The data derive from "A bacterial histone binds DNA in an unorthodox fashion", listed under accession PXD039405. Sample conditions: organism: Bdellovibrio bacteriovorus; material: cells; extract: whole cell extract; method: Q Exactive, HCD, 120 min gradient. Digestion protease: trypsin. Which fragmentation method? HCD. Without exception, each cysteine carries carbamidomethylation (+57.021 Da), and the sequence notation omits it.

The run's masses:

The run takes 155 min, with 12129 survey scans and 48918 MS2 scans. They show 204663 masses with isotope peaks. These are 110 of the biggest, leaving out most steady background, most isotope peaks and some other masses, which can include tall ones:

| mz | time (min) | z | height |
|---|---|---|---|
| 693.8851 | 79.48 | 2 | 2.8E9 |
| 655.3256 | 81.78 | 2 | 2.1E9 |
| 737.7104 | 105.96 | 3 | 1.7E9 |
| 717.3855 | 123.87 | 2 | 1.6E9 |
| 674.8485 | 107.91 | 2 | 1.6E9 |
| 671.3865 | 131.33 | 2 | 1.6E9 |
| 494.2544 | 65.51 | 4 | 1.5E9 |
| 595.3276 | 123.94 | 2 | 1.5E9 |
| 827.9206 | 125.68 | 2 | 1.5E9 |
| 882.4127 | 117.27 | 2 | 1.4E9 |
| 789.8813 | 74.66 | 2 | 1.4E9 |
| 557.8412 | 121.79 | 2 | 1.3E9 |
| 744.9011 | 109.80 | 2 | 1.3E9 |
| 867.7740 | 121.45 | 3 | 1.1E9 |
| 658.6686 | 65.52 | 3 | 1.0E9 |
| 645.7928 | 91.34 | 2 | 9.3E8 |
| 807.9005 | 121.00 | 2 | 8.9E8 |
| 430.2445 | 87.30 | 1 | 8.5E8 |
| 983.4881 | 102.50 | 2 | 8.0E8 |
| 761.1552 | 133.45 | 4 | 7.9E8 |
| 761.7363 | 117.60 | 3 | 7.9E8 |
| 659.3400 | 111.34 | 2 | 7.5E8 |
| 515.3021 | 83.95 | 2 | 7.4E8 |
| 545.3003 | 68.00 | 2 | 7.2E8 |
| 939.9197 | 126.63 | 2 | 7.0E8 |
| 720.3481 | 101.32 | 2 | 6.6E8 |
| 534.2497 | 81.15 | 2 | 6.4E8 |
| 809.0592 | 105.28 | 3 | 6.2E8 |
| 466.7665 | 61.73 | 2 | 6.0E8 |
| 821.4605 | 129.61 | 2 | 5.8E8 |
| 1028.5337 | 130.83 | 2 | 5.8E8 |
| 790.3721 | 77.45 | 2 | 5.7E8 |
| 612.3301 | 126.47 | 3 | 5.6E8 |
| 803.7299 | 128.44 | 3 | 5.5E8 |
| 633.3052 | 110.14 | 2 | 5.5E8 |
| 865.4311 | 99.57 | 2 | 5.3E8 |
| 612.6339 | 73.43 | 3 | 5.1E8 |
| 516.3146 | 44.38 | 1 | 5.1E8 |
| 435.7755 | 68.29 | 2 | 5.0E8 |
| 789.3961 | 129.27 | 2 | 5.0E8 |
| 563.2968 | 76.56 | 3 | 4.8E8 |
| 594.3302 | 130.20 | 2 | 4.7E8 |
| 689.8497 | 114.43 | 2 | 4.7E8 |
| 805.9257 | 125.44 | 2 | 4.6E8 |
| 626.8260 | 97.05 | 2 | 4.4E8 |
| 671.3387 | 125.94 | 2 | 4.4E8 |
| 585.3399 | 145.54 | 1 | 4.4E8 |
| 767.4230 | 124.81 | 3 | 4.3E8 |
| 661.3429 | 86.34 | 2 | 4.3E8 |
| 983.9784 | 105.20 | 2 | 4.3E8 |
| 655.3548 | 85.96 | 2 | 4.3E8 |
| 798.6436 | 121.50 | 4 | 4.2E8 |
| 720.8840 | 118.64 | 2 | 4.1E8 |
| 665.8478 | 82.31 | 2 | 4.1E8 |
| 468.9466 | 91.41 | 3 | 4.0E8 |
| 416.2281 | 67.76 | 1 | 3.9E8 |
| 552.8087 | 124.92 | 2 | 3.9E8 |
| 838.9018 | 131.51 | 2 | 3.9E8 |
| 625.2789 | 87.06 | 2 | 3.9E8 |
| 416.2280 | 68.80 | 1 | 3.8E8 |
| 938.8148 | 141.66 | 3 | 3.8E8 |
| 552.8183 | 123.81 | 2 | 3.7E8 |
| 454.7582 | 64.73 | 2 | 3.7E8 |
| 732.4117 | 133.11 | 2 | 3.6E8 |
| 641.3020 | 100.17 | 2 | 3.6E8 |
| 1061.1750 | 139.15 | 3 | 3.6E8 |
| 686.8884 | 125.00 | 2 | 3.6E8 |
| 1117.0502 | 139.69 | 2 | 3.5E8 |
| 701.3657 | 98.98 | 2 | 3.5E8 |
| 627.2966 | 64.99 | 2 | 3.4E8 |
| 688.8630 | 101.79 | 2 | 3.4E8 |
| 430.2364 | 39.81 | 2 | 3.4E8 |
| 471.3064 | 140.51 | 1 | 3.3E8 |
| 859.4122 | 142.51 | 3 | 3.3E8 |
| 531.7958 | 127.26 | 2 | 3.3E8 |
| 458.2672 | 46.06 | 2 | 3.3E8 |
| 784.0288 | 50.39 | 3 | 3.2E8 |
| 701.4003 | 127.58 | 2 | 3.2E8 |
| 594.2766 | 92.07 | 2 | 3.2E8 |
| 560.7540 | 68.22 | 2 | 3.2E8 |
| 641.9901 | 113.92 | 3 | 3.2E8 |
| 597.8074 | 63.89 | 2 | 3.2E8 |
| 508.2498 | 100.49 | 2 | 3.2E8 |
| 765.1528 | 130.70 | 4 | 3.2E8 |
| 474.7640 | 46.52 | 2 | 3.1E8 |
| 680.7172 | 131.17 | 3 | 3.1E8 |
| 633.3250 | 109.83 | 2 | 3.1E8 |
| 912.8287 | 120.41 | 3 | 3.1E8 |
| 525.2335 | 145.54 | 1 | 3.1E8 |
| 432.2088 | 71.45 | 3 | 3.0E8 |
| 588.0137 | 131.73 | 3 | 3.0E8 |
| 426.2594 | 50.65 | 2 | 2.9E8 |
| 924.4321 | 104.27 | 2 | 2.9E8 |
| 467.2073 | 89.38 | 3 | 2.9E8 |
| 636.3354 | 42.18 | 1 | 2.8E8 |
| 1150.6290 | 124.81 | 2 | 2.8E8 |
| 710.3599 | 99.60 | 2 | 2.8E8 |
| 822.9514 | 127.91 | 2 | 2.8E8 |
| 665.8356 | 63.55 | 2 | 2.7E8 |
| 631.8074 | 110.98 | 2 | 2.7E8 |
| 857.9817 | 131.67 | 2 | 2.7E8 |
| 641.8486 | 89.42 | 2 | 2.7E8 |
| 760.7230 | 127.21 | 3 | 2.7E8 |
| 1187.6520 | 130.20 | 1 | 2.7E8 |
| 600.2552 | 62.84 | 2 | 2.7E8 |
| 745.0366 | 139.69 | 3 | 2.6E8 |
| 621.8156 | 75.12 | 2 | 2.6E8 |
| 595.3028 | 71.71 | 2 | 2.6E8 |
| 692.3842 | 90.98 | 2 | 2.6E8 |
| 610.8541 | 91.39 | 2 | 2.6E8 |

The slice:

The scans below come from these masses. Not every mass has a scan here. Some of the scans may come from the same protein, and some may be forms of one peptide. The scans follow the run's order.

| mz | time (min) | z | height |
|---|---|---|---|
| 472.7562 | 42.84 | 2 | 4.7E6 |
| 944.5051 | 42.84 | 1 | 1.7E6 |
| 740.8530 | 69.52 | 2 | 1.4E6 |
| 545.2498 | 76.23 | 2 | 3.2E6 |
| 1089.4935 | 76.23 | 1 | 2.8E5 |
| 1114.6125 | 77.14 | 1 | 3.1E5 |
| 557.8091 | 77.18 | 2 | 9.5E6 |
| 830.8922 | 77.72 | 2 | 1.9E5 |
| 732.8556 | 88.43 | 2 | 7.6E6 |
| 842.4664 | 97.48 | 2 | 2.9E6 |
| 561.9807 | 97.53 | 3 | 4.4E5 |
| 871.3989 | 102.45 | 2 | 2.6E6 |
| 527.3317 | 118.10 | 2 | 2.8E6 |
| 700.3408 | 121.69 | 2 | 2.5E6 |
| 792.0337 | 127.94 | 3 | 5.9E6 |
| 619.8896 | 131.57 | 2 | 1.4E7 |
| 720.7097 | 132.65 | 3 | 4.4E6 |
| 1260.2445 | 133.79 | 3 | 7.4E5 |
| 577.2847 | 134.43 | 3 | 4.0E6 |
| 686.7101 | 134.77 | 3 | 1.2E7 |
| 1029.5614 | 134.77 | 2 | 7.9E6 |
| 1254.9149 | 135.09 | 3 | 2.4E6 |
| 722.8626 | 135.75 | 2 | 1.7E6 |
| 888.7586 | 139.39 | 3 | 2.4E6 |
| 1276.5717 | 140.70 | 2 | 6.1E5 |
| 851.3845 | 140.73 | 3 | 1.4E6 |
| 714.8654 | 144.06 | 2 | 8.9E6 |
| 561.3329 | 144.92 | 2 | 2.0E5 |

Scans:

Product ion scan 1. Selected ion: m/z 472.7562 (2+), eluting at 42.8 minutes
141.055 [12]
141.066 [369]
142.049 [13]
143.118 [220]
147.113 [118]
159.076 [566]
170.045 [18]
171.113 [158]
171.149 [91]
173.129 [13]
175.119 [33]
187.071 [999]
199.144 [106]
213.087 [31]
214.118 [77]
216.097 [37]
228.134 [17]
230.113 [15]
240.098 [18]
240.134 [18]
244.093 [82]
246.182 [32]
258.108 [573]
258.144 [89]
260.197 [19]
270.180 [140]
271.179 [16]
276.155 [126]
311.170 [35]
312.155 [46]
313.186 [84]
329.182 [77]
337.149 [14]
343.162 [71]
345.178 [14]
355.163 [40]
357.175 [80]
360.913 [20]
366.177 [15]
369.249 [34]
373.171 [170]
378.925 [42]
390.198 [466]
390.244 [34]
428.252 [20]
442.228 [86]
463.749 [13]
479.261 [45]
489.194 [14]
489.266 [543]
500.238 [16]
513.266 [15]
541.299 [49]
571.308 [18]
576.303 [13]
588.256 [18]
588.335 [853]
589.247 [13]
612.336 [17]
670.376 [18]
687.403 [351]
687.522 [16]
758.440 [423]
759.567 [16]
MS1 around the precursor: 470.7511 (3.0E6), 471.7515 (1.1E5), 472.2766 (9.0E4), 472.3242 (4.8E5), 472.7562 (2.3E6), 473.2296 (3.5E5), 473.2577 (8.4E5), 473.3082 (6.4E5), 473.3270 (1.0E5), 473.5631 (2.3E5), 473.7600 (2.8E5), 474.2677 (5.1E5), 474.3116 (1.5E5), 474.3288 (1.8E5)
Peak labels:
* 147.113 = y1
* 276.155 = y2
* 390.198 = y3
* 489.266 = y4
* 588.335 = y5
* 687.403 = y6
* 758.440 = y7
* 187.071 = b2
* 258.108 = b3
* 357.175 = b4
* 258.144 = y2-H2O
* 373.171 = y3-NH3
* 571.308 = y5-NH3
* 670.376 = y6-NH3
* 240.098 = b3-H2O
* 159.076 = a2
* 230.113 = a3
* 329.182 = a4
* 463.749 = p-H2O^2
* 143.118 = AV-CO internal
* 171.113 = AV internal
* 171.149 = VV-CO internal
* 199.144 = VV internal
* 214.118 = VN internal
* 216.097 = NE-CO internal
* 244.093 = NE internal
* 270.180 = AVV internal
* 313.186 = VVN internal
* 343.162 = VNE internal
* 369.249 = AVVV internal
* 442.228 = VVNE internal
Candidates, best first:
  GEAVVVNEK | confident, 99%
From: Flagellar motor switch protein FliN (fliN, Q6MI47)

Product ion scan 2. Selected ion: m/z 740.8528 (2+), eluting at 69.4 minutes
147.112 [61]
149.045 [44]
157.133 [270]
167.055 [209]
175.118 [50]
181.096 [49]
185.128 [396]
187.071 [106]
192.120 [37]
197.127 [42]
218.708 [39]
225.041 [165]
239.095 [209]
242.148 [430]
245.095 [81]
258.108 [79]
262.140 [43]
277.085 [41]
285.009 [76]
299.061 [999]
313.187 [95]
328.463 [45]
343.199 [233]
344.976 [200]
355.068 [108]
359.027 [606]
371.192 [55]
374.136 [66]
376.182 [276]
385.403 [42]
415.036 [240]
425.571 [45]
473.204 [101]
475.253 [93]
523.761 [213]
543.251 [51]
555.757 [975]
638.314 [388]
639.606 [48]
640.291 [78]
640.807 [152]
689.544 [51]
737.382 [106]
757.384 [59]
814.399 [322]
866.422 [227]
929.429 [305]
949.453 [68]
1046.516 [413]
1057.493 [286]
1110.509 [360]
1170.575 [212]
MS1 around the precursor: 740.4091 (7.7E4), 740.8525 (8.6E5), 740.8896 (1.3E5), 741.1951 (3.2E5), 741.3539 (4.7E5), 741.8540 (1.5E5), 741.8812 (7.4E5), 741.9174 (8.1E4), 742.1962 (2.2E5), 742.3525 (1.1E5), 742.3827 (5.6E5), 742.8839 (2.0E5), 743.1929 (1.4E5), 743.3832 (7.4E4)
Peak labels:
* 147.112 = y1
* 262.140 = y2
* 376.182 = y3
* 475.253 = y4
* 638.314 = y5
* 737.382 = y6
* 866.422 = y7
* 1110.509 = y9
* 555.757 = y9^2
* 185.128 = b2
* 242.148 = b3
* 371.192 = b4
* 1046.516 = y9-CH4SO
* 523.761 = y9-CH4SO^2
* 640.291 = y11-NH3^2
* 157.133 = a2
* 343.199 = a4
* 258.108 = AGE internal
* 374.136 = EPM[+15.9949] internal
* 473.204 = PM[+15.9949]EV internal
Candidates, best first:
  LAGEPM[+15.9949]EVYVNDK | confident, 99%
From: Flagellar motor switch protein FliN (fliN, Q6MI47)

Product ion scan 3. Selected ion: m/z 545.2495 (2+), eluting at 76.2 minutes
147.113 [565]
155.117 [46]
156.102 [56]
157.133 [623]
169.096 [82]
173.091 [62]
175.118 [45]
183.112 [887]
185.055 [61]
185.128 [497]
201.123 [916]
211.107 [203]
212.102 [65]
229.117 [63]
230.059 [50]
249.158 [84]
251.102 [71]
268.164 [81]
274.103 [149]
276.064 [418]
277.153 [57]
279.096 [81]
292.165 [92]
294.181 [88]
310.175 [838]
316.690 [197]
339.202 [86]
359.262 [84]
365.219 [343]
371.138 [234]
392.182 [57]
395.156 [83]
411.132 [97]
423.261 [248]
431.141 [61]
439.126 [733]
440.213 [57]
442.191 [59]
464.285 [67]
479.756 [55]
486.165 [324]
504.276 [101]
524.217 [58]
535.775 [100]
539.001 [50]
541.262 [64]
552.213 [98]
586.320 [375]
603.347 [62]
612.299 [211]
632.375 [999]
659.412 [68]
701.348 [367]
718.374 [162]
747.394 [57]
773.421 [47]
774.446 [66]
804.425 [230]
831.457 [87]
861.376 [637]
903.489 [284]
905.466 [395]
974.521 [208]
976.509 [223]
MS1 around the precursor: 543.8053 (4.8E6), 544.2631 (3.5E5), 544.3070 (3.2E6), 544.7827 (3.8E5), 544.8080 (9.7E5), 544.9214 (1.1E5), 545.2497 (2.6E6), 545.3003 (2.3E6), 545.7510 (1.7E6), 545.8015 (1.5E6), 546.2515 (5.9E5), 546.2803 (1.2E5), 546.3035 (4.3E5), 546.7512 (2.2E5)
Peak labels:
* 147.113 = y1
* 310.175 = y2
* 423.261 = y3
* 586.320 = y4
* 701.348 = y5
* 861.376 = y6
* 229.117 = b2
* 292.165 = y2-H2O
* 211.107 = b2-H2O
* 371.138 = b3-H2O
* 486.165 = b4-H2O
* 201.123 = a2
* 392.182 = DYI internal
* 439.126 = CDY internal
* 552.213 = CDYI internal
Candidates, best first:
  EVCDYIYK | confident, 99%
From: Uncharacterized protein (Bd0827, Q6MPM1)

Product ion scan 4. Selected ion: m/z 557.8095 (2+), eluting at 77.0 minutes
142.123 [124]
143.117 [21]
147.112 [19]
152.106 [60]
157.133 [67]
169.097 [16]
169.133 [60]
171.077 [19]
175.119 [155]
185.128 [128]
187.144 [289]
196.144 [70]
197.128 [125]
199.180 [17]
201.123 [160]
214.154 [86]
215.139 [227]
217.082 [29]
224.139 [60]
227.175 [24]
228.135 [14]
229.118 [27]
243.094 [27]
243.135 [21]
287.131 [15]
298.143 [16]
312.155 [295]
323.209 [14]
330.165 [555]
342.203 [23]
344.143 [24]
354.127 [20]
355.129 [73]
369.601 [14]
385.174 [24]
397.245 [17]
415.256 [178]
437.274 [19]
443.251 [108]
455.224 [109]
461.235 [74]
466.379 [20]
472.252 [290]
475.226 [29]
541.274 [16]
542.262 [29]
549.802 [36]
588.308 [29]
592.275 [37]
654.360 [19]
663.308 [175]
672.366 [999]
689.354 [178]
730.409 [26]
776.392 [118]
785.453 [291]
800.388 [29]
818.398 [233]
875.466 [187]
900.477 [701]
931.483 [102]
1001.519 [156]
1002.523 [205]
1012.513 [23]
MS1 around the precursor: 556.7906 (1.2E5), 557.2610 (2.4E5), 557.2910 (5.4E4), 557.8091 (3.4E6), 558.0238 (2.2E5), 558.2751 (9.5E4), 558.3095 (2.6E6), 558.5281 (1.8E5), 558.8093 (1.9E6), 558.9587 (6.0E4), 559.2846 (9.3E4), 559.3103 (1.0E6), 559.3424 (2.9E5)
Peak labels:
* 175.119 = y1
* 472.252 = y4
* 672.366 = y6
* 785.453 = y7
* 900.477 = y8
* 1001.519 = y9
* 215.139 = b2
* 330.165 = b3
* 443.251 = b4
* 287.131 = y2-NH3
* 455.224 = y4-NH3
* 541.274 = y5-H2O
* 654.360 = y6-H2O
* 197.128 = b2-H2O
* 312.155 = b3-H2O
* 187.144 = a2
* 415.256 = a4
* 169.097 = PA internal
* 199.180 = II-CO internal
* 201.123 = IS internal
* 217.082 = TD internal
* 227.175 = II internal
* 229.118 = DI internal
* 342.203 = DII internal
* 385.174 = SPAE internal
Candidates, best first:
  LTDIISPAER | confident, 99%
From: Flagellar motor switch protein FliN (fliN, Q6MI47)
Likely co-fragmented peptide: IAIETLNEGR (2+, m/z 558.31): b2 185.128, y4 475.226, y5 588.308, y6 689.354, y7 818.398, y8 931.483, y9 1002.523

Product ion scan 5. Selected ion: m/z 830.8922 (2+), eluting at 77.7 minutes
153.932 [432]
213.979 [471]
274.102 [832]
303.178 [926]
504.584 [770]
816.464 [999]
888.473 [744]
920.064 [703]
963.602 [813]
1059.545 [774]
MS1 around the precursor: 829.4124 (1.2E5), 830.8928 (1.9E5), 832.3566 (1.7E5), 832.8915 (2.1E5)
Peak labels:
* 303.178 = y3
* 816.464 = y8
* 1059.545 = y10
* 274.102 = b3
Candidates, best first:
  SDAAGAENETDIAIAGR | probable, 90%
From: Outer membrane protein beta-barrel domain-containing protein (Bd2422, Q6MKH1)

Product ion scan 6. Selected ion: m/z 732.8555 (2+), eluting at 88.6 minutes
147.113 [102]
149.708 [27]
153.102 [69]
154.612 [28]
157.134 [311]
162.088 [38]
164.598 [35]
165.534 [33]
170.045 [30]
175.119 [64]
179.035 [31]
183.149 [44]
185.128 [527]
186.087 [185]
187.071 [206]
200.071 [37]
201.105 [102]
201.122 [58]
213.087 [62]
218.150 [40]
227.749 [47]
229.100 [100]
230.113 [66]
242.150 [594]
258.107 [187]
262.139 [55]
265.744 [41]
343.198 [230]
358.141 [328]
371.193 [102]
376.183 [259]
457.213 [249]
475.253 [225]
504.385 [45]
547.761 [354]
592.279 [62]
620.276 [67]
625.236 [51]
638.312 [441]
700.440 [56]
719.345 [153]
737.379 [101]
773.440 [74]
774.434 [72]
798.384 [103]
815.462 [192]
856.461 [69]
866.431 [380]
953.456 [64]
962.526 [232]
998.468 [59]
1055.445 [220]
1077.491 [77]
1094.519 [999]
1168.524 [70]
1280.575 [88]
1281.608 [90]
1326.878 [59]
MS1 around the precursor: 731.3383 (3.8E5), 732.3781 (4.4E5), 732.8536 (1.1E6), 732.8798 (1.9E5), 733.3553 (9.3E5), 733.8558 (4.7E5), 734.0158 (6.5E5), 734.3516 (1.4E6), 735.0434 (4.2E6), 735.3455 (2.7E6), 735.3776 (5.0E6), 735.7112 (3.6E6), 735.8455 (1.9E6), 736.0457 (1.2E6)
Compared with scan 2, this peptide measures about 15.99 Da lighter. Shared peaks include that scan's b4, y1, y2, y3, y4, y5, y6 and y7. Moved by the same mass, divided by the ion's charge: scan 2's y9 to 1094.519, y9^2 to 547.761.
Peak labels:
* 147.113 = y1
* 262.139 = y2
* 376.183 = y3
* 475.253 = y4
* 638.312 = y5
* 737.379 = y6
* 866.431 = y7
* 1094.519 = y9
* 547.761 = y9^2
* 1280.575 = y11
* 185.128 = b2
* 242.150 = b3
* 371.193 = b4
* 1077.491 = y9-NH3
* 157.134 = a2
* 343.198 = a4
* 187.071 = GE internal
* 201.105 = PM-CO internal
* 229.100 = PM internal
* 258.107 = AGE internal
* 358.141 = EPM internal
* 457.213 = PMEV internal
* 620.276 = PMEVY internal
* 719.345 = PMEVYV internal
Candidates, best first:
  LAGEPMEVYVNDK | confident, 99%
From: Flagellar motor switch protein FliN (fliN, Q6MI47)

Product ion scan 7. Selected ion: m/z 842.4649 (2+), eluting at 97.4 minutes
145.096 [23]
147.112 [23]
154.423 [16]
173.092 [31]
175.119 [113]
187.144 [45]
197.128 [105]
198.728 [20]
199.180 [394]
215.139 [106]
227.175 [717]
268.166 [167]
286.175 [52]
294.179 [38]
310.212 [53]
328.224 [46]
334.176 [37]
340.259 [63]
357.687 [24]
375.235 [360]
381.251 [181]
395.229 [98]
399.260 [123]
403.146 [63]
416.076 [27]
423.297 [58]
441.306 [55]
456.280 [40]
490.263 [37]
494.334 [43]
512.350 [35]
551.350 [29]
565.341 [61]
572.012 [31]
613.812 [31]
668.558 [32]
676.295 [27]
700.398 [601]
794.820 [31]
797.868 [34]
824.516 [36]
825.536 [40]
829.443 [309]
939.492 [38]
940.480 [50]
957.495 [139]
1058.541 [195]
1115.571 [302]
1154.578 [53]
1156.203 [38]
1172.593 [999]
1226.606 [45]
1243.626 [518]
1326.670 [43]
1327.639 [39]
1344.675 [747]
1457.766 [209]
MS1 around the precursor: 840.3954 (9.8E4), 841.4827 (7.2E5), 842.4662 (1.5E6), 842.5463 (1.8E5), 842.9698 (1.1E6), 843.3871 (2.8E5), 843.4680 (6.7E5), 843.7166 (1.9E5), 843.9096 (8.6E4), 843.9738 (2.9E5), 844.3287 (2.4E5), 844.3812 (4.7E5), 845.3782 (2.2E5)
Peak labels:
* 175.119 = y1
* 375.235 = y3
* 490.263 = y4
* 700.398 = y6
* 829.443 = y7
* 957.495 = y8
* 1058.541 = y9
* 1115.571 = y10
* 1172.593 = y11
* 1243.626 = y12
* 1344.675 = y13
* 1457.766 = y14
* 227.175 = b2
* 340.259 = b3
* 441.306 = b4
* 512.350 = b5
* 939.492 = y8-H2O
* 940.480 = y8-NH3
* 1154.578 = y11-H2O
* 1226.606 = y12-NH3
* 1326.670 = y13-H2O
* 1327.639 = y13-NH3
* 423.297 = b4-H2O
* 494.334 = b5-H2O
* 551.350 = b6-H2O
* 199.180 = a2
* 145.096 = TA-CO internal
* 173.092 = TA internal
* 187.144 = IT-CO internal
* 197.128 = IT-H2O internal
* 215.139 = IT internal
* 268.166 = ITA-H2O internal
* 286.175 = ITA internal
* 310.212 = LIT-H2O internal
* 328.224 = LIT internal
* 399.260 = LITA internal
Candidates, best first:
  ILITAGGTQEPIDTVR | confident, 99%
From: Coenzyme A biosynthesis bifunctional protein CoaBC (dfp, Q6MHI1)

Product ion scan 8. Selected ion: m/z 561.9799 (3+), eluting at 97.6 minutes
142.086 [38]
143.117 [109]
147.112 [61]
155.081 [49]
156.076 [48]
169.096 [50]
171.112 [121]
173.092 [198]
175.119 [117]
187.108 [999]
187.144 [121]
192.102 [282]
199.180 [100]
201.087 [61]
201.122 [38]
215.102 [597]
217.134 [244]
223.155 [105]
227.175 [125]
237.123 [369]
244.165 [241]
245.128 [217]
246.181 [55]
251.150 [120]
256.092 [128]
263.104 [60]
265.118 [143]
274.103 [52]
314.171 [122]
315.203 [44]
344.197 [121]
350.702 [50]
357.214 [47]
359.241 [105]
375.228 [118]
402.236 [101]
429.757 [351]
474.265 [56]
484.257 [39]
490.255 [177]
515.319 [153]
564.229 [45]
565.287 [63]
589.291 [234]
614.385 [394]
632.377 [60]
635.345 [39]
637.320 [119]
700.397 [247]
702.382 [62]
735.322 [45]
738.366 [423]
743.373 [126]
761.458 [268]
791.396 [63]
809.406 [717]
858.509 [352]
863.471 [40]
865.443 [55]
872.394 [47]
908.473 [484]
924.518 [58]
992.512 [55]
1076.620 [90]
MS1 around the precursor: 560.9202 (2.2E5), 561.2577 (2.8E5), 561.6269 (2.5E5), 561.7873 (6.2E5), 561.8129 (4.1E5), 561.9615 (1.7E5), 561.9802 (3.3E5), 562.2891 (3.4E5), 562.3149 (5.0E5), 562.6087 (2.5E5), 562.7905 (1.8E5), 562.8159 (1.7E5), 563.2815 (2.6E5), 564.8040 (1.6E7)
The same neutral mass as scan 7, at another charge and at about the same time. Recurring here: that scan's b2, y1 and y6.
Peak labels:
* 175.119 = y1
* 700.397 = y6
* 350.702 = y6^2
* 227.175 = b2
* 237.123 = y4-NH3^2
* 199.180 = a2
Candidates, best first:
  ILITAGGTQEPIDTVR | probable, 90%
From: Coenzyme A biosynthesis bifunctional protein CoaBC (dfp, Q6MHI1)
Likely co-fragmented peptide: YTPFVISAPK (2+, m/z 561.81): y1 147.112, y2 244.165, b2 265.118, y3 315.203, y4 402.236, y5 515.319, y6 614.385, y7 761.458, y8 858.509

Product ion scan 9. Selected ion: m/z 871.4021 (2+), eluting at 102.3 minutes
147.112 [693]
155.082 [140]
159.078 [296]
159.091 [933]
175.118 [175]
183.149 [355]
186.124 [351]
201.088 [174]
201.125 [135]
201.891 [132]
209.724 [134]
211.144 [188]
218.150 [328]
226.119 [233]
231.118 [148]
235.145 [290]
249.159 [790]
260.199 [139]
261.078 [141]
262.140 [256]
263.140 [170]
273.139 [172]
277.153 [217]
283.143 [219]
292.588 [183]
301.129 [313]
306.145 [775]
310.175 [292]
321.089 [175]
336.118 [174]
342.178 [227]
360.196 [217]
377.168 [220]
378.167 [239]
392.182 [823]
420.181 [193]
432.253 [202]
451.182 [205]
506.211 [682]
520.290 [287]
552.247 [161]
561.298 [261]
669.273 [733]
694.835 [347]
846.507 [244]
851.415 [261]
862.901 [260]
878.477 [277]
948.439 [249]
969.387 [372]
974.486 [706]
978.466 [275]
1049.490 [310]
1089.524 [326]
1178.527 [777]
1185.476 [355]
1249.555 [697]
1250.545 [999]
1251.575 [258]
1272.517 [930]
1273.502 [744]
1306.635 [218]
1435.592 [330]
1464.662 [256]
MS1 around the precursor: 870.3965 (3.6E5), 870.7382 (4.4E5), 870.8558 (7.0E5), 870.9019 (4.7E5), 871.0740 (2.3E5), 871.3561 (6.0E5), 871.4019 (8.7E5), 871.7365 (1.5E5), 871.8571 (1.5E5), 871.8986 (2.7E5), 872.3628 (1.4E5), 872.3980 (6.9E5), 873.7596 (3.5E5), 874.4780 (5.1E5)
Peak labels: none made
Candidates, best first: no confident match
Some peaks fit a peptide that may have been co-isolated: TGFYSSENWYEDDK (2+, m/z 870.86): y1 147.112, b2 159.078, y2 262.140, b3 306.145, y3 377.168, y4 506.211, y5 669.273, y9 1185.476

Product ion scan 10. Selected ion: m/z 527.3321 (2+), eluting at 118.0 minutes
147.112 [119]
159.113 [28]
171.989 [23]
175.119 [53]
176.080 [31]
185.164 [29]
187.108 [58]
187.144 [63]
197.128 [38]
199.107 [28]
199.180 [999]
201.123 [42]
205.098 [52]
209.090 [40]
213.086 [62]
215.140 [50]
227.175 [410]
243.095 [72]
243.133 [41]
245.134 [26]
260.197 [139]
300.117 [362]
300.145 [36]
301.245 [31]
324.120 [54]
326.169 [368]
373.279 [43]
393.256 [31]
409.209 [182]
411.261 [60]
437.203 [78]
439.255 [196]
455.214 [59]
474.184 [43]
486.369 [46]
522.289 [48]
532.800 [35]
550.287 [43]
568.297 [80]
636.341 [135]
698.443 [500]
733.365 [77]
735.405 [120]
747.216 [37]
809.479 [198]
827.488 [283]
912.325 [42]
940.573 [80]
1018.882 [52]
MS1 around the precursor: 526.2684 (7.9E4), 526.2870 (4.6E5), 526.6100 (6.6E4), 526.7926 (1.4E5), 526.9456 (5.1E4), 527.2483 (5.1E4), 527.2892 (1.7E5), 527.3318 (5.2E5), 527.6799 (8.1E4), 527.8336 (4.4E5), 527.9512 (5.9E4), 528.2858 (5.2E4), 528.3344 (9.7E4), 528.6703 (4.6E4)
Peak labels:
* 147.112 = y1
* 260.197 = y2
* 373.279 = y3
* 486.369 = y4
* 698.443 = y6
* 827.488 = y7
* 940.573 = y8
* 227.175 = b2
* 568.297 = b5
* 809.479 = y7-H2O
* 550.287 = b5-H2O
* 199.180 = a2
* 213.086 = PD internal
* 215.140 = LE-CO internal
* 243.133 = LE internal
* 326.169 = PDL internal
* 439.255 = PDLI internal
* 455.214 = LEPD internal
Candidates, best first:
  LLEPDLILK | confident, 99%
From: Coenzyme A biosynthesis bifunctional protein CoaBC (dfp, Q6MHI1)

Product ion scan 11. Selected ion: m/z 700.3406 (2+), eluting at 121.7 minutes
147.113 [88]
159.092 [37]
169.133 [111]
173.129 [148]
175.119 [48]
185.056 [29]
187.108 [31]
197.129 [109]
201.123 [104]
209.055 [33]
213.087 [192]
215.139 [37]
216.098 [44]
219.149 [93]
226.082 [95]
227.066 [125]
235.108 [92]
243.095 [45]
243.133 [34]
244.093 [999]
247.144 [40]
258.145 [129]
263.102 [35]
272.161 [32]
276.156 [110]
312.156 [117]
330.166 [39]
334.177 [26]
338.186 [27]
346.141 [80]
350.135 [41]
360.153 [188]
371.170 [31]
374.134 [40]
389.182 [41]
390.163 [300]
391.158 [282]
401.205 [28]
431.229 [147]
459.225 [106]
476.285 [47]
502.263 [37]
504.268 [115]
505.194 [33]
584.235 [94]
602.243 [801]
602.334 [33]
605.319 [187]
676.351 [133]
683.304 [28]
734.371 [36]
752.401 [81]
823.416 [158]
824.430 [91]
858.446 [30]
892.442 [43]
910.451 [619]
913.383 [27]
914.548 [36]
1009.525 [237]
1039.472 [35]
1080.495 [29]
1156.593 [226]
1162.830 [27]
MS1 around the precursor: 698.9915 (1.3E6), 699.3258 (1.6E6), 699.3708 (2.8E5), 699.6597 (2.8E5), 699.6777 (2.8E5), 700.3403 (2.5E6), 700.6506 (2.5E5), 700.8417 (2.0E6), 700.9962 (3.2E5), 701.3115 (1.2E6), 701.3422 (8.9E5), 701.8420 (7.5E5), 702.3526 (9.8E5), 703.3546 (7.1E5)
Peak labels:
* 147.113 = y1
* 276.156 = y2
* 504.268 = y4
* 605.319 = y5
* 676.351 = y6
* 823.416 = y7
* 910.451 = y8
* 1009.525 = y9
* 1156.593 = y10
* 244.093 = b2
* 391.158 = b3
* 258.145 = y2-H2O
* 330.166 = y6-NH3^2
* 892.442 = y8-H2O
* 226.082 = b2-H2O
* 227.066 = b2-NH3
* 374.134 = b3-NH3
* 216.098 = a2
* 187.108 = VS internal
* 197.129 = TL-H2O internal
* 215.139 = TL internal
* 219.149 = FV-CO internal
* 235.108 = SF internal
* 247.144 = FV internal
* 334.177 = FVS internal
* 401.205 = ATLD internal
Candidates, best first:
  DQFVSFATLDEK | confident, 99%
From: Coenzyme A biosynthesis bifunctional protein CoaBC (dfp, Q6MHI1)

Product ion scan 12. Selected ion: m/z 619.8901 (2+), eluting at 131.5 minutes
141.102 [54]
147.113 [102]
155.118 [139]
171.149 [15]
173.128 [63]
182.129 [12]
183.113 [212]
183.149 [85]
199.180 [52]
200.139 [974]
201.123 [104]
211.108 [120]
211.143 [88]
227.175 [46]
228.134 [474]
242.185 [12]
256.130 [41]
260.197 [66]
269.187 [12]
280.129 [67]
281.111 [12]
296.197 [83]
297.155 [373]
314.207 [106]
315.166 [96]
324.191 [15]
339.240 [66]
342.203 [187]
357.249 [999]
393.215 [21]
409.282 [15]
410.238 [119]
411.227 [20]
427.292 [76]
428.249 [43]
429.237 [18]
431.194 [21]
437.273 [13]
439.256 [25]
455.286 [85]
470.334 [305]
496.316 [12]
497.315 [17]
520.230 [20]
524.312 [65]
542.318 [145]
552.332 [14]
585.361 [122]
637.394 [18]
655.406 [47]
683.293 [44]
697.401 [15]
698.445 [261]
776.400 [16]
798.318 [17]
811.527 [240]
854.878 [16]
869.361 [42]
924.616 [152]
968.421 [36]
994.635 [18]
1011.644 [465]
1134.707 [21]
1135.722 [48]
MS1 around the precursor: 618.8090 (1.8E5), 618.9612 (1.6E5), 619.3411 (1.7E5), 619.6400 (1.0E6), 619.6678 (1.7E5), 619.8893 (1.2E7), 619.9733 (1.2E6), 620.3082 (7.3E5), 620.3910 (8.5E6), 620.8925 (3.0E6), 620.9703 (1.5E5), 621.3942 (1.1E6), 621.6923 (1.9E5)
Peak labels:
* 147.113 = y1
* 260.197 = y2
* 357.249 = y3
* 470.334 = y4
* 585.361 = y5
* 698.445 = y6
* 811.527 = y7
* 924.616 = y8
* 1011.644 = y9
* 228.134 = b2
* 315.166 = b3
* 428.249 = b4
* 242.185 = y2-H2O
* 339.240 = y3-H2O
* 497.315 = y9-H2O^2
* 211.108 = b2-NH3
* 297.155 = b3-H2O
* 410.238 = b4-H2O
* 411.227 = b4-NH3
* 524.312 = b5-NH3
* 637.394 = b6-NH3
* 200.139 = a2
* 173.128 = LS-CO internal
* 183.113 = LS-H2O internal
* 183.149 = IP-CO internal
* 199.180 = LI-CO internal
* 201.123 = LS internal
* 211.143 = IP internal
* 227.175 = LI internal
* 296.197 = LSL-H2O internal
* 314.207 = LSL internal
* 342.203 = ILD internal
* 427.292 = LSLI internal
* 439.256 = LDIP internal
* 455.286 = LILD internal
Candidates, best first:
  NLSLILDIPLK | confident, 99%
From: Flagellar motor switch protein FliN (fliN, Q6MI47)
Likely co-fragmented peptide: VVFPDAFIVADYACNR (3+, m/z 619.64): y4 520.230, y5 683.293, b7 776.400, y6 798.318, y7 869.361, y8 968.421

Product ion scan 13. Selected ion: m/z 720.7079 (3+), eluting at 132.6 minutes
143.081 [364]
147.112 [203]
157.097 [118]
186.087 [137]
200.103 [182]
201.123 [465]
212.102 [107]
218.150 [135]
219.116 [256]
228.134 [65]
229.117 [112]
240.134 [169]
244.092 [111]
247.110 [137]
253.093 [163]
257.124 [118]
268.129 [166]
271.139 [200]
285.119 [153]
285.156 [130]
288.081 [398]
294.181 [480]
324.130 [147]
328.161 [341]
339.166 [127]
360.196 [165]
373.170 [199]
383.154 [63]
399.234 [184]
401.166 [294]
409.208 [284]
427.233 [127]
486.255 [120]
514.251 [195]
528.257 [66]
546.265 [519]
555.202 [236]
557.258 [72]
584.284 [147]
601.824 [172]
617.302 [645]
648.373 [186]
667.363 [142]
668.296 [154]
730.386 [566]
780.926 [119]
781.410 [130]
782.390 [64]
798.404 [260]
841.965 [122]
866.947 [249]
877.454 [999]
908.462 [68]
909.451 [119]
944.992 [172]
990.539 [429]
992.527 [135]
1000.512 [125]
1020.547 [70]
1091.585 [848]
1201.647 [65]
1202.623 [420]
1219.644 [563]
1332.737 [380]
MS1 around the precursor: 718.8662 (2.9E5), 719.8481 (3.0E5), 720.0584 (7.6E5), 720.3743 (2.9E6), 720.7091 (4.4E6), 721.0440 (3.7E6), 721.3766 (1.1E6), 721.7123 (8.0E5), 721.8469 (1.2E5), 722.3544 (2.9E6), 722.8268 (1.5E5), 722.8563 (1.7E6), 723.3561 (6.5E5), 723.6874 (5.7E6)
Peak labels:
* 147.112 = y1
* 294.181 = y2
* 409.208 = y3
* 546.265 = y4
* 617.302 = y5
* 730.386 = y6
* 877.454 = y7
* 990.539 = y8
* 1091.585 = y9
* 1219.644 = y10
* 1332.737 = y11
* 780.926 = y13^2
* 866.947 = y15^2
* 944.992 = y17^2
* 143.081 = b2
* 271.139 = b3
* 328.161 = b4
* 427.233 = b5
* 528.257 = y4-H2O
* 1202.623 = y10-NH3
* 1000.512 = y18-NH3^2
* 399.234 = a5
* 157.097 = GV internal
* 186.087 = QG internal
* 200.103 = AQ internal
* 201.123 = DL-CO internal
* 229.117 = DL internal
* 253.093 = HD internal
* 257.124 = AQG internal
* 285.156 = QGV internal
* 288.081 = GDD internal
* 324.130 = AHD internal
* 401.166 = GDDL internal
Candidates, best first:
  AAQGVGDDLLQTLFLAHDFK via the M+1 peak | confident, 99%
From: Coenzyme A biosynthesis bifunctional protein CoaBC (dfp, Q6MHI1)

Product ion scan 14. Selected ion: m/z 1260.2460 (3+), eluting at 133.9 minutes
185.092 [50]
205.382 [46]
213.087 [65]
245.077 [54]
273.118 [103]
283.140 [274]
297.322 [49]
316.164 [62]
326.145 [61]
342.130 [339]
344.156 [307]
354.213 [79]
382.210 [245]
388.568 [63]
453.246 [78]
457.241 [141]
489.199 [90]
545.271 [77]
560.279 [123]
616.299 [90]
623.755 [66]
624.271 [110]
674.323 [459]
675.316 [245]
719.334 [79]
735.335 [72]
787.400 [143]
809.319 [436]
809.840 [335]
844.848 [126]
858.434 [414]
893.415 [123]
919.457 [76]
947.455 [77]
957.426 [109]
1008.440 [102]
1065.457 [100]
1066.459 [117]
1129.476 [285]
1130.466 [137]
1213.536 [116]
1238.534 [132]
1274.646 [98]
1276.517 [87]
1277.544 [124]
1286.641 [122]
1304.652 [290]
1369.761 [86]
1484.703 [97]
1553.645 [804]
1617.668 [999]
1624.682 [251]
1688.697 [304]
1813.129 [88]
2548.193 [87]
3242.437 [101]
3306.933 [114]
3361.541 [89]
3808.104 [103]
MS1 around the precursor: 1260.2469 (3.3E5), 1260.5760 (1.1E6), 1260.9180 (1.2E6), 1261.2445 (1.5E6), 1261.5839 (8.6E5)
Peak labels:
* 624.271 = y5
* 957.426 = y8
* 1129.476 = y10
* 1276.517 = y11
* 1617.668 = y14
* 809.319 = y14^2
* 1688.697 = y15
* 844.848 = y15^2
* 273.118 = b3
* 344.156 = b4
* 457.241 = b5
* 919.457 = b9
* 1304.652 = b14
* 3242.437 = b32
* 560.279 = y5-CH4SO
* 893.415 = y8-CH4SO
* 1008.440 = y9-CH4SO
* 1065.457 = y10-CH4SO
* 1553.645 = y14-CH4SO
* 1624.682 = y15-CH4SO
* 326.145 = b4-H2O
* 1286.641 = b14-H2O
* 316.164 = a4
* 283.140 = PGQ internal
* 342.130 = PDE internal
* 382.210 = PGQV internal
* 489.199 = PDEF internal
* 545.271 = PGQVY internal
* 1066.459 = y10-CH4SO iso1
Candidates, best first:
  GSQAIIDFSGGSLAPGQVYELAPDEFGDTTMSQSM[+15.9949]R | likely, 80%
  GSQAIIDFSGGSLAPGQVYELAPDEFGDTTM[+15.9949]SQSMR | unlikely, 10%
The doubt is over which residue is modified.
From: Outer membrane protein beta-barrel domain-containing protein (Bd2422, Q6MKH1)

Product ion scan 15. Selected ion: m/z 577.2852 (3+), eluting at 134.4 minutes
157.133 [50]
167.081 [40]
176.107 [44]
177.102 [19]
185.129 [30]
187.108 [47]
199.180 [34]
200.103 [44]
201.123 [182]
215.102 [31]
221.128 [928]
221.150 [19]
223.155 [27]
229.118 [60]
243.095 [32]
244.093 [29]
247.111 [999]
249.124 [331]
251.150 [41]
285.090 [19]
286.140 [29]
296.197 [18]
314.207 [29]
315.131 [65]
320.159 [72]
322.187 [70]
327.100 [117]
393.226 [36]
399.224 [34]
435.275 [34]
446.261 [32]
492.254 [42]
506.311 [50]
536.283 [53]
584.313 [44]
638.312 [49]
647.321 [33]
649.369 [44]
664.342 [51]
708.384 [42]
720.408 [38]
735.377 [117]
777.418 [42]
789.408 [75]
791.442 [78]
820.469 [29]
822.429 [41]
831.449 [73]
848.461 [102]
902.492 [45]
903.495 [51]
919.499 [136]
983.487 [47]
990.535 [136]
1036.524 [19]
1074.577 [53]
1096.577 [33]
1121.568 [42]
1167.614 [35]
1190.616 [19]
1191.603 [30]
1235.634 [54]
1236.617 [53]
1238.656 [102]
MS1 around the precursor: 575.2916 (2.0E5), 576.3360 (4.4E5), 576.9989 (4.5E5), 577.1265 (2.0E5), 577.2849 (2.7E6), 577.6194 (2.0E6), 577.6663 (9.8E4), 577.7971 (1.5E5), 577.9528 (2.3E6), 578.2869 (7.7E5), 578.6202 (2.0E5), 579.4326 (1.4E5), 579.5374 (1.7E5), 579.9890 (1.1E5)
Peak labels: none made
Candidates, best first: unidentified

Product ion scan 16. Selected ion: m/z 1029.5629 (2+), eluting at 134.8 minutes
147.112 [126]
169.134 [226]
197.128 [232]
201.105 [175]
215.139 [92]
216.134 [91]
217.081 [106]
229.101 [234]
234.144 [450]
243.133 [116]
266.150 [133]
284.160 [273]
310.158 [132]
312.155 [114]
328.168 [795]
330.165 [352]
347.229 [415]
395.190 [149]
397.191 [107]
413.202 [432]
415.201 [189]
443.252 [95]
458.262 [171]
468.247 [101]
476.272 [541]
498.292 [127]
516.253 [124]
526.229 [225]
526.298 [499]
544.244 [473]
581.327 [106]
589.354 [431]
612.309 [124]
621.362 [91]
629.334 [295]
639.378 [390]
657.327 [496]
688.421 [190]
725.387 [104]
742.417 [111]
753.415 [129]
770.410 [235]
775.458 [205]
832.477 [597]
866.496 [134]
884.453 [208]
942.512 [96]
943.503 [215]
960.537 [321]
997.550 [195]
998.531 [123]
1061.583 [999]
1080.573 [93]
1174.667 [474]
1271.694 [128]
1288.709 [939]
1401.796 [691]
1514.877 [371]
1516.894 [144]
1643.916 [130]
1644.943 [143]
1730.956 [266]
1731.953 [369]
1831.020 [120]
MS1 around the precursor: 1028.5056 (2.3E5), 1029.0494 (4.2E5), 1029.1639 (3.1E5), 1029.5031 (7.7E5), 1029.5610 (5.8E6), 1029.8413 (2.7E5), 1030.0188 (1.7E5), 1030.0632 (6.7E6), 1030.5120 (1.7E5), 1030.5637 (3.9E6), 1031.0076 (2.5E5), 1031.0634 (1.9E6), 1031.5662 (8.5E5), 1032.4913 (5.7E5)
Peak labels:
* 147.112 = y1
* 234.144 = y2
* 347.229 = y3
* 476.272 = y4
* 589.354 = y5
* 688.421 = y6
* 775.458 = y7
* 832.477 = y8
* 960.537 = y9
* 1061.583 = y10
* 1174.667 = y11
* 1288.709 = y12
* 1401.796 = y13
* 1514.877 = y14
* 1643.916 = y15
* 1730.956 = y16
* 229.101 = b2
* 328.168 = b3
* 415.201 = b4
* 544.244 = b5
* 657.327 = b6
* 770.410 = b7
* 884.453 = b8
* 216.134 = y2-H2O
* 458.262 = y4-H2O
* 943.503 = y9-NH3
* 1271.694 = y12-NH3
* 310.158 = b3-H2O
* 397.191 = b4-H2O
* 526.229 = b5-H2O
* 1080.573 = b10-H2O
* 201.105 = a2
* 629.334 = a6
* 742.417 = a7
* 169.134 = PV-CO internal
* 197.128 = PV internal
* 215.139 = LT internal
* 217.081 = SE internal
* 243.133 = EL internal
* 266.150 = PVS-H2O internal
* 284.160 = PVS internal
* 312.155 = SEL-H2O internal
* 330.165 = SEL internal
* 413.202 = PVSE internal
* 443.252 = SELL internal
* 1731.953 = y16 iso1
Candidates, best first:
  MPVSELLNLTQGSVIELSK | confident, 99%
From: Flagellar motor switch protein FliN (fliN, Q6MI47)

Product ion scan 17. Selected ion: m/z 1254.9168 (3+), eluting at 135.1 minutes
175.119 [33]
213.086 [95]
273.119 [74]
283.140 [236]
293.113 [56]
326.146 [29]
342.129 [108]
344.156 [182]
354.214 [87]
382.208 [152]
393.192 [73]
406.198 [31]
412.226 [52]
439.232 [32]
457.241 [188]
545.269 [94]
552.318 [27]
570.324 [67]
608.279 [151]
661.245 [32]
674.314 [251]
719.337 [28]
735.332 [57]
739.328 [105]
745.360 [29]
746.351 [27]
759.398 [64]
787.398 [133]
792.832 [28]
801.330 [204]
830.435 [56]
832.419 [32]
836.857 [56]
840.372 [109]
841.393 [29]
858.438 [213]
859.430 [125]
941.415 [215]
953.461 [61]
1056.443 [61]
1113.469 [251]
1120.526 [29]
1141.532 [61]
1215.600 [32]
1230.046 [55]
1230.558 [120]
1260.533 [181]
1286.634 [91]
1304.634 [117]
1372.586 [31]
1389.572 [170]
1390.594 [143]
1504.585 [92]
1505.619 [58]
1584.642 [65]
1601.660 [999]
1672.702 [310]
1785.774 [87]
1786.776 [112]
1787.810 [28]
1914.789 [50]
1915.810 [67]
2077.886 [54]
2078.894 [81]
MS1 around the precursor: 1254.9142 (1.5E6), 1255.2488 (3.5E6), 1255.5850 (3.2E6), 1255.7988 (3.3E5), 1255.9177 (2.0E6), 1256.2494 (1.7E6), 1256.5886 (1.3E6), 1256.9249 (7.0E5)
Peak labels:
* 175.119 = y1
* 393.192 = y3
* 608.279 = y5
* 739.328 = y6
* 840.372 = y7
* 941.415 = y8
* 1056.443 = y9
* 1113.469 = y10
* 1260.533 = y11
* 1389.572 = y12
* 1504.585 = y13
* 1601.660 = y14
* 801.330 = y14^2
* 1672.702 = y15
* 836.857 = y15^2
* 1785.774 = y16
* 2077.886 = y18
* 1230.046 = y22^2
* 273.119 = b3
* 344.156 = b4
* 457.241 = b5
* 570.324 = b6
* 832.419 = b8
* 1120.526 = b12
* 1304.634 = b14
* 1584.642 = y14-NH3
* 326.146 = b4-H2O
* 439.232 = b5-H2O
* 552.318 = b6-H2O
* 1215.600 = b13-H2O
* 1286.634 = b14-H2O
* 213.086 = PD internal
* 283.140 = PGQ internal
* 293.113 = YE internal
* 342.129 = PDE internal
* 382.208 = PGQV internal
* 406.198 = YEL internal
* 545.269 = PGQVY internal
* 661.245 = PDEFGD internal
* 674.314 = PGQVYE internal
* 1230.558 = y22^2 iso1
* 1786.776 = y16 iso1
* 2078.894 = y18 iso1
Candidates, best first:
  GSQAIIDFSGGSLAPGQVYELAPDEFGDTTMSQSMR | confident, 99%
From: Outer membrane protein beta-barrel domain-containing protein (Bd2422, Q6MKH1)

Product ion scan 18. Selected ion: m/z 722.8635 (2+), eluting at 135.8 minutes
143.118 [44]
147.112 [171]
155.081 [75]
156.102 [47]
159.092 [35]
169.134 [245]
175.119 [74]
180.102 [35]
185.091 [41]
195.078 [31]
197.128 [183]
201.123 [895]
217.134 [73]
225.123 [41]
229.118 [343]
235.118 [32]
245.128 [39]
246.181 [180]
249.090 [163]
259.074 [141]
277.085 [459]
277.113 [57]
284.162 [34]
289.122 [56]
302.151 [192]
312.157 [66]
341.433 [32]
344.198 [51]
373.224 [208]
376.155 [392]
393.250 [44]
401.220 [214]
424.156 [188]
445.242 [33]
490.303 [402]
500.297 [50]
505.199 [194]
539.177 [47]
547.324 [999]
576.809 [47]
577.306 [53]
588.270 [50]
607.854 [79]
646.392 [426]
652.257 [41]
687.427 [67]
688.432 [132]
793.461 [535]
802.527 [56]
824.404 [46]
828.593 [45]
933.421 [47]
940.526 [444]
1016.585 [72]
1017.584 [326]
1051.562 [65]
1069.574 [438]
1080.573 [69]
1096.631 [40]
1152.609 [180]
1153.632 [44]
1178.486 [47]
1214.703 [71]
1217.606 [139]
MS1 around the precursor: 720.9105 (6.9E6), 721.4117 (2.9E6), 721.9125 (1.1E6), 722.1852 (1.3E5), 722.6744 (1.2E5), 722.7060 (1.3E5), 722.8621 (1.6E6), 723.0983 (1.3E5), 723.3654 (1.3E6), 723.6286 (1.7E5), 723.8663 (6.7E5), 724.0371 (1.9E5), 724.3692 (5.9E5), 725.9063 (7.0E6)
Peak labels:
* 147.112 = y1
* 246.181 = y2
* 393.250 = y3
* 490.303 = y4
* 547.324 = y5
* 646.392 = y6
* 793.461 = y7
* 940.526 = y8
* 1069.574 = y9
* 229.118 = b2
* 376.155 = b3
* 505.199 = b4
* 1051.562 = y9-H2O
* 1152.609 = y10-CH4SO
* 312.157 = b3-CH4SO
* 588.270 = b5-CH4SO
* 201.123 = a2
* 155.081 = GP internal
* 217.134 = PF-CO internal
* 245.128 = PF internal
* 249.090 = M[+15.9949]E-CO internal
* 259.074 = M[+15.9949]E-H2O internal
* 277.085 = M[+15.9949]E internal
* 302.151 = GPF internal
* 344.198 = PFV internal
* 401.220 = FVGP internal
* 424.156 = M[+15.9949]EF internal
Candidates, best first:
  DIM[+15.9949]EFFVGPFVK | confident, 99%
From: Outer membrane protein beta-barrel domain-containing protein (Bd2422, Q6MKH1)

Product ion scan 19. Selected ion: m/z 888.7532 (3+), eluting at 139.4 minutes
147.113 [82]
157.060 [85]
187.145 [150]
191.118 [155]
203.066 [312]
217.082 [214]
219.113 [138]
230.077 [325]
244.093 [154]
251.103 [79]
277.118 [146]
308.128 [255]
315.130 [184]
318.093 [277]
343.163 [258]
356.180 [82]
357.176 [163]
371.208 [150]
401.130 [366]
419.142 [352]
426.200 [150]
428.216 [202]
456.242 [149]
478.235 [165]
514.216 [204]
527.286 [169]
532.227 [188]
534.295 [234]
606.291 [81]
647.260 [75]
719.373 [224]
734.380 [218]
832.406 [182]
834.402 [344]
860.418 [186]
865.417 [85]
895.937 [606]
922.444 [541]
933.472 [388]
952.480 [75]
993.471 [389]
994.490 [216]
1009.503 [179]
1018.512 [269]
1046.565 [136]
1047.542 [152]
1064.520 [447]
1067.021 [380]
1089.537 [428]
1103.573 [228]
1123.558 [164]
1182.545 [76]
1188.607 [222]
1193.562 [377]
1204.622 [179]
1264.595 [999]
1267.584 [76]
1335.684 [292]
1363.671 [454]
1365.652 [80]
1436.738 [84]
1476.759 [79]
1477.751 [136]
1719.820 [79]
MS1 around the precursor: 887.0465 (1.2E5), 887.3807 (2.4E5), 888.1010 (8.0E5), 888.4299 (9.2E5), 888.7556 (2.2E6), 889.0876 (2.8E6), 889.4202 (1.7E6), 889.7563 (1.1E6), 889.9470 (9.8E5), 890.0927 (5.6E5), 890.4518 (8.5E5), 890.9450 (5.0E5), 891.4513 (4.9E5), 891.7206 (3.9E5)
Peak labels:
* 147.113 = y1
* 534.295 = y5
* 734.380 = y7
* 865.417 = y8
* 922.444 = y9
* 993.471 = y10
* 1064.520 = y11
* 1193.562 = y12
* 1264.595 = y13
* 1363.671 = y14
* 1476.759 = y15
* 1719.820 = y17
* 860.418 = y17^2
* 895.937 = y18^2
* 952.480 = y19^2
* 1009.503 = y20^2
* 1067.021 = y21^2
* 1123.558 = y22^2
* 203.066 = b2
* 318.093 = b3
* 419.142 = b4
* 532.227 = b5
* 647.260 = b6
* 401.130 = b4-H2O
* 514.216 = b5-H2O
* 217.082 = DT internal
* 230.077 = DN internal
* 244.093 = DQ internal
* 315.130 = ADQ internal
* 343.163 = LDN internal
* 357.176 = DQL internal
* 428.216 = LADQ internal
* 456.242 = LDNL internal
* 1477.751 = y15 iso1
Candidates, best first:
  SDDTLDNLADQLVAEAAGMAESSGRK | confident, 99%
From: Flagellar motor switch protein FliN (fliN, Q6MI47)

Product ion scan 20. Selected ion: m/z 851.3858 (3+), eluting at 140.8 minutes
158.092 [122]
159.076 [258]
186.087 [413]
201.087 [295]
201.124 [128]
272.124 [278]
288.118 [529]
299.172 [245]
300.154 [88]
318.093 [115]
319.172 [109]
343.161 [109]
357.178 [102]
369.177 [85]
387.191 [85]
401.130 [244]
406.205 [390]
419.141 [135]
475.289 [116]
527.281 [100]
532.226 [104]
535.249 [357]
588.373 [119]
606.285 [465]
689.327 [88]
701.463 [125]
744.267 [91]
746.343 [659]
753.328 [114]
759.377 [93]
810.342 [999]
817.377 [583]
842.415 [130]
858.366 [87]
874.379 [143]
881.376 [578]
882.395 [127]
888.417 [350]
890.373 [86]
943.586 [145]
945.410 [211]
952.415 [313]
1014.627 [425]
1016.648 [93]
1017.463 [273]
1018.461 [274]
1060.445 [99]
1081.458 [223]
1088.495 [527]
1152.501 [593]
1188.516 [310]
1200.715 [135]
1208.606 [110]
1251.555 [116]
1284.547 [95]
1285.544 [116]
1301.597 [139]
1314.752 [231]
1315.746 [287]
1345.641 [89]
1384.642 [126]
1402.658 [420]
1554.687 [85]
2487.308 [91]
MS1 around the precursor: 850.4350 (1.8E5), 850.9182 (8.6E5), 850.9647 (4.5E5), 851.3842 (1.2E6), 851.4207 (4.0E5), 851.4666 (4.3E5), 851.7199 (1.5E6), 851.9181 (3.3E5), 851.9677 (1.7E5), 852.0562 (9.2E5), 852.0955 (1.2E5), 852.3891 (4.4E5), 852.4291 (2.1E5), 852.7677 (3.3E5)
Relative to scan 19, the neutral mass is about 112.10 Da lighter. Shared peaks include scan 19's b3, b4 and b5. Shifted by that mass: that scan's y9 to 810.342 (y8 here), y10 to 881.376 (y9 here), y11 to 952.415 (y10 here), y12 to 1081.458 (y11 here), y13 to 1152.501 (y12 here).
Peak labels:
* 319.172 = y3
* 406.205 = y4
* 535.249 = y5
* 606.285 = y6
* 810.342 = y8
* 881.376 = y9
* 952.415 = y10
* 1081.458 = y11
* 1152.501 = y12
* 1251.555 = y13
* 318.093 = b3
* 419.141 = b4
* 532.226 = b5
* 874.379 = b8
* 945.410 = b9
* 1060.445 = b10
* 1301.597 = b12
* 158.092 = y1-NH3
* 689.327 = y7-CH4SO
* 746.343 = y8-CH4SO
* 817.377 = y9-CH4SO
* 888.417 = y10-CH4SO
* 1017.463 = y11-CH4SO
* 1088.495 = y12-CH4SO
* 401.130 = b4-H2O
* 744.267 = b7-NH3
* 201.087 = AE internal
* 272.124 = AEA internal
* 299.172 = NLA internal
* 300.154 = LAD internal
* 343.161 = LDN internal
* 357.178 = DQL internal
* 1018.461 = y11-CH4SO iso1
Candidates, best first:
  SDDTLDNLADQLVAEAAGM[+15.9949]AESSGR | confident, 99%
From: Flagellar motor switch protein FliN (fliN, Q6MI47)
Likely co-fragmented peptide: SAEVNWAEIIIALGSK (2+, m/z 850.97): b2 159.076, b3 288.118, y5 475.289, y6 588.373, y9 943.586, y10 1014.627, y12 1314.752

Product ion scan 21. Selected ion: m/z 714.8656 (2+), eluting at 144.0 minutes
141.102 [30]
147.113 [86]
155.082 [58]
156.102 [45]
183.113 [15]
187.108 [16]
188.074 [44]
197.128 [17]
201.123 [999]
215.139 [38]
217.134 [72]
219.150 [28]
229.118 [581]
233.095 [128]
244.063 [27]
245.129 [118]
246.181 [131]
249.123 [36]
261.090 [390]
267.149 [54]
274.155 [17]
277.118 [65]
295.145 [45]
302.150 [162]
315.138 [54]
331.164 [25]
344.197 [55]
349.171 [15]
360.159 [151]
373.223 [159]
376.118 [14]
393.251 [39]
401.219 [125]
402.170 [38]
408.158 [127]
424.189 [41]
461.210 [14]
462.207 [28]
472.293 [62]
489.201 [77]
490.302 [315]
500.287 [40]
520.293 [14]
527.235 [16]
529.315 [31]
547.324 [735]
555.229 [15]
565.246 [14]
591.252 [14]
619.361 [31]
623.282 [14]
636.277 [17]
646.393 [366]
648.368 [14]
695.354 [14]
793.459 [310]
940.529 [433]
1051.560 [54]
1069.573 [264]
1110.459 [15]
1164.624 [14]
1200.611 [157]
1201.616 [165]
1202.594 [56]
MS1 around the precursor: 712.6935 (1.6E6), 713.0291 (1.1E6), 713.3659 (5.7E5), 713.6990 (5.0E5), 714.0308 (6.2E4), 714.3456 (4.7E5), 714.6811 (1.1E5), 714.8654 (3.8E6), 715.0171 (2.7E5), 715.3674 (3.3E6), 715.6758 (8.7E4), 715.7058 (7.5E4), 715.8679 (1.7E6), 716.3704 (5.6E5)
Relative to scan 18, this peptide measures about 16.00 Da lighter. The peaks in common include scan 18's y2, y3, y4, y5, y6, y7, y8 and y9. Shifted by that mass: scan 18's b3 to 360.159, b4 to 489.201.
Peak labels:
* 147.113 = y1
* 246.181 = y2
* 393.251 = y3
* 490.302 = y4
* 547.324 = y5
* 646.393 = y6
* 793.459 = y7
* 940.529 = y8
* 1069.573 = y9
* 1200.611 = y10
* 229.118 = b2
* 360.159 = b3
* 489.201 = b4
* 472.293 = y4-H2O
* 1051.560 = y9-H2O
* 201.123 = a2
* 461.210 = a4
* 155.082 = GP internal
* 217.134 = PF-CO internal
* 233.095 = ME-CO internal
* 245.129 = PF internal
* 249.123 = EF-CO internal
* 261.090 = ME internal
* 267.149 = FF-CO internal
* 277.118 = EF internal
* 295.145 = FF internal
* 302.150 = GPF internal
* 344.197 = PFV internal
* 401.219 = FVGP internal
* 408.158 = MEF internal
* 424.189 = EFF internal
* 555.229 = MEFF internal
* 1201.616 = y10 iso1
Candidates, best first:
  DIMEFFVGPFVK | confident, 99%
From: Outer membrane protein beta-barrel domain-containing protein (Bd2422, Q6MKH1)

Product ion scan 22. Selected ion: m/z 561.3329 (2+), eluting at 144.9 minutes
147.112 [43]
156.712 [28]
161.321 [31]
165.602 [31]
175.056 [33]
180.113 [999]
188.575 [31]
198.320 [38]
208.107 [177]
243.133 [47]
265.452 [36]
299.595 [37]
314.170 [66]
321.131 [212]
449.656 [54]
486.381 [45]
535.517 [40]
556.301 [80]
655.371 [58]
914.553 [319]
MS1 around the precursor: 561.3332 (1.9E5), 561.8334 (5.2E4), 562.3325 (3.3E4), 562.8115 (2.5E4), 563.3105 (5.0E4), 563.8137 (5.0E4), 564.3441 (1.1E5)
Peak labels: none made
Candidates, best first: not identified

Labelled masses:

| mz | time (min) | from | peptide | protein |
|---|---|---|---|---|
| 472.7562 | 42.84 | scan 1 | GEAVVVNEK | fliN |
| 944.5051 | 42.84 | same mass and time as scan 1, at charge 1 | GEAVVVNEK | fliN |
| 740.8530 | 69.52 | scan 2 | LAGEPM[+15.9949]EVYVNDK | fliN |
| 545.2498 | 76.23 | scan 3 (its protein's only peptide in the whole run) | EVCDYIYK | Uncharacterized protein (Q6MPM1) (rests on one peptide) |
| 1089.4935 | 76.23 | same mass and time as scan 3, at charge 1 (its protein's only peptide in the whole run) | EVCDYIYK | Uncharacterized protein (Q6MPM1) (rests on one peptide) |
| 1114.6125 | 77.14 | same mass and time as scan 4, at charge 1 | LTDIISPAER | fliN |
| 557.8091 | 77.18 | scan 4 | LTDIISPAER | fliN |
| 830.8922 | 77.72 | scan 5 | SDAAGAENETDIAIAGR | Outer membrane protein beta-barrel domain-containing protein (Q6MKH1) |
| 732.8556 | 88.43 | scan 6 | LAGEPMEVYVNDK | fliN |
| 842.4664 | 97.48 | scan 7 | ILITAGGTQEPIDTVR | dfp |
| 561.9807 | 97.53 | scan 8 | ILITAGGTQEPIDTVR | dfp |
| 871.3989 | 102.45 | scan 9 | unknown | - |
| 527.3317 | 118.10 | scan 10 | LLEPDLILK | dfp |
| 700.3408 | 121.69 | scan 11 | DQFVSFATLDEK | dfp |
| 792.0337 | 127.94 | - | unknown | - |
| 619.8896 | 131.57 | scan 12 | NLSLILDIPLK | fliN |
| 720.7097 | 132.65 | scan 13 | AAQGVGDDLLQTLFLAHDFK via the M+1 peak | dfp |
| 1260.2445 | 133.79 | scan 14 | GSQAIIDFSGGSLAPGQVYELAPDEFGDTTMSQSM[+15.9949]R (site uncertain) | Outer membrane protein beta-barrel domain-containing protein (Q6MKH1) |
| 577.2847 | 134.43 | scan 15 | unknown | - |
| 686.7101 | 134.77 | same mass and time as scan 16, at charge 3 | MPVSELLNLTQGSVIELSK | fliN |
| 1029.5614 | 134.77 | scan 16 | MPVSELLNLTQGSVIELSK | fliN |
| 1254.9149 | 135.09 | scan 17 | GSQAIIDFSGGSLAPGQVYELAPDEFGDTTMSQSMR | Outer membrane protein beta-barrel domain-containing protein (Q6MKH1) |
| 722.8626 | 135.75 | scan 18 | DIM[+15.9949]EFFVGPFVK | Outer membrane protein beta-barrel domain-containing protein (Q6MKH1) |
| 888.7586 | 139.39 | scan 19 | SDDTLDNLADQLVAEAAGMAESSGRK | fliN |
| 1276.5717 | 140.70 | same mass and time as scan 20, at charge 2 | SDDTLDNLADQLVAEAAGM[+15.9949]AESSGR | fliN |
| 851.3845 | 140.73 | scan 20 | SDDTLDNLADQLVAEAAGM[+15.9949]AESSGR | fliN |
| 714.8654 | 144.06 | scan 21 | DIMEFFVGPFVK | Outer membrane protein beta-barrel domain-containing protein (Q6MKH1) |
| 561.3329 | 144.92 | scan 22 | unknown | - |

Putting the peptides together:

- Scans 1, 2, 4, 6, 12, 16, 19 and 20: 7 peptides of Flagellar motor switch protein FliN (fliN, Q6MI47). These scans cover residues 2-27, 39-49, 59-90, 95-103 and 108-117 of its 122 residues.
- Scans 5, 14, 17, 18 and 21: 3 peptides of Outer membrane protein beta-barrel domain-containing protein (Bd2422, Q6MKH1). These scans cover residues 29-64, 79-95 and 165-176 of its 220 residues.
- Scans 7, 8, 10, 11 and 13: 4 peptides of Coenzyme A biosynthesis bifunctional protein CoaBC (dfp, Q6MHI1). These scans cover residues 86-105, 156-164, 194-209 and 252-263 of its 415 residues.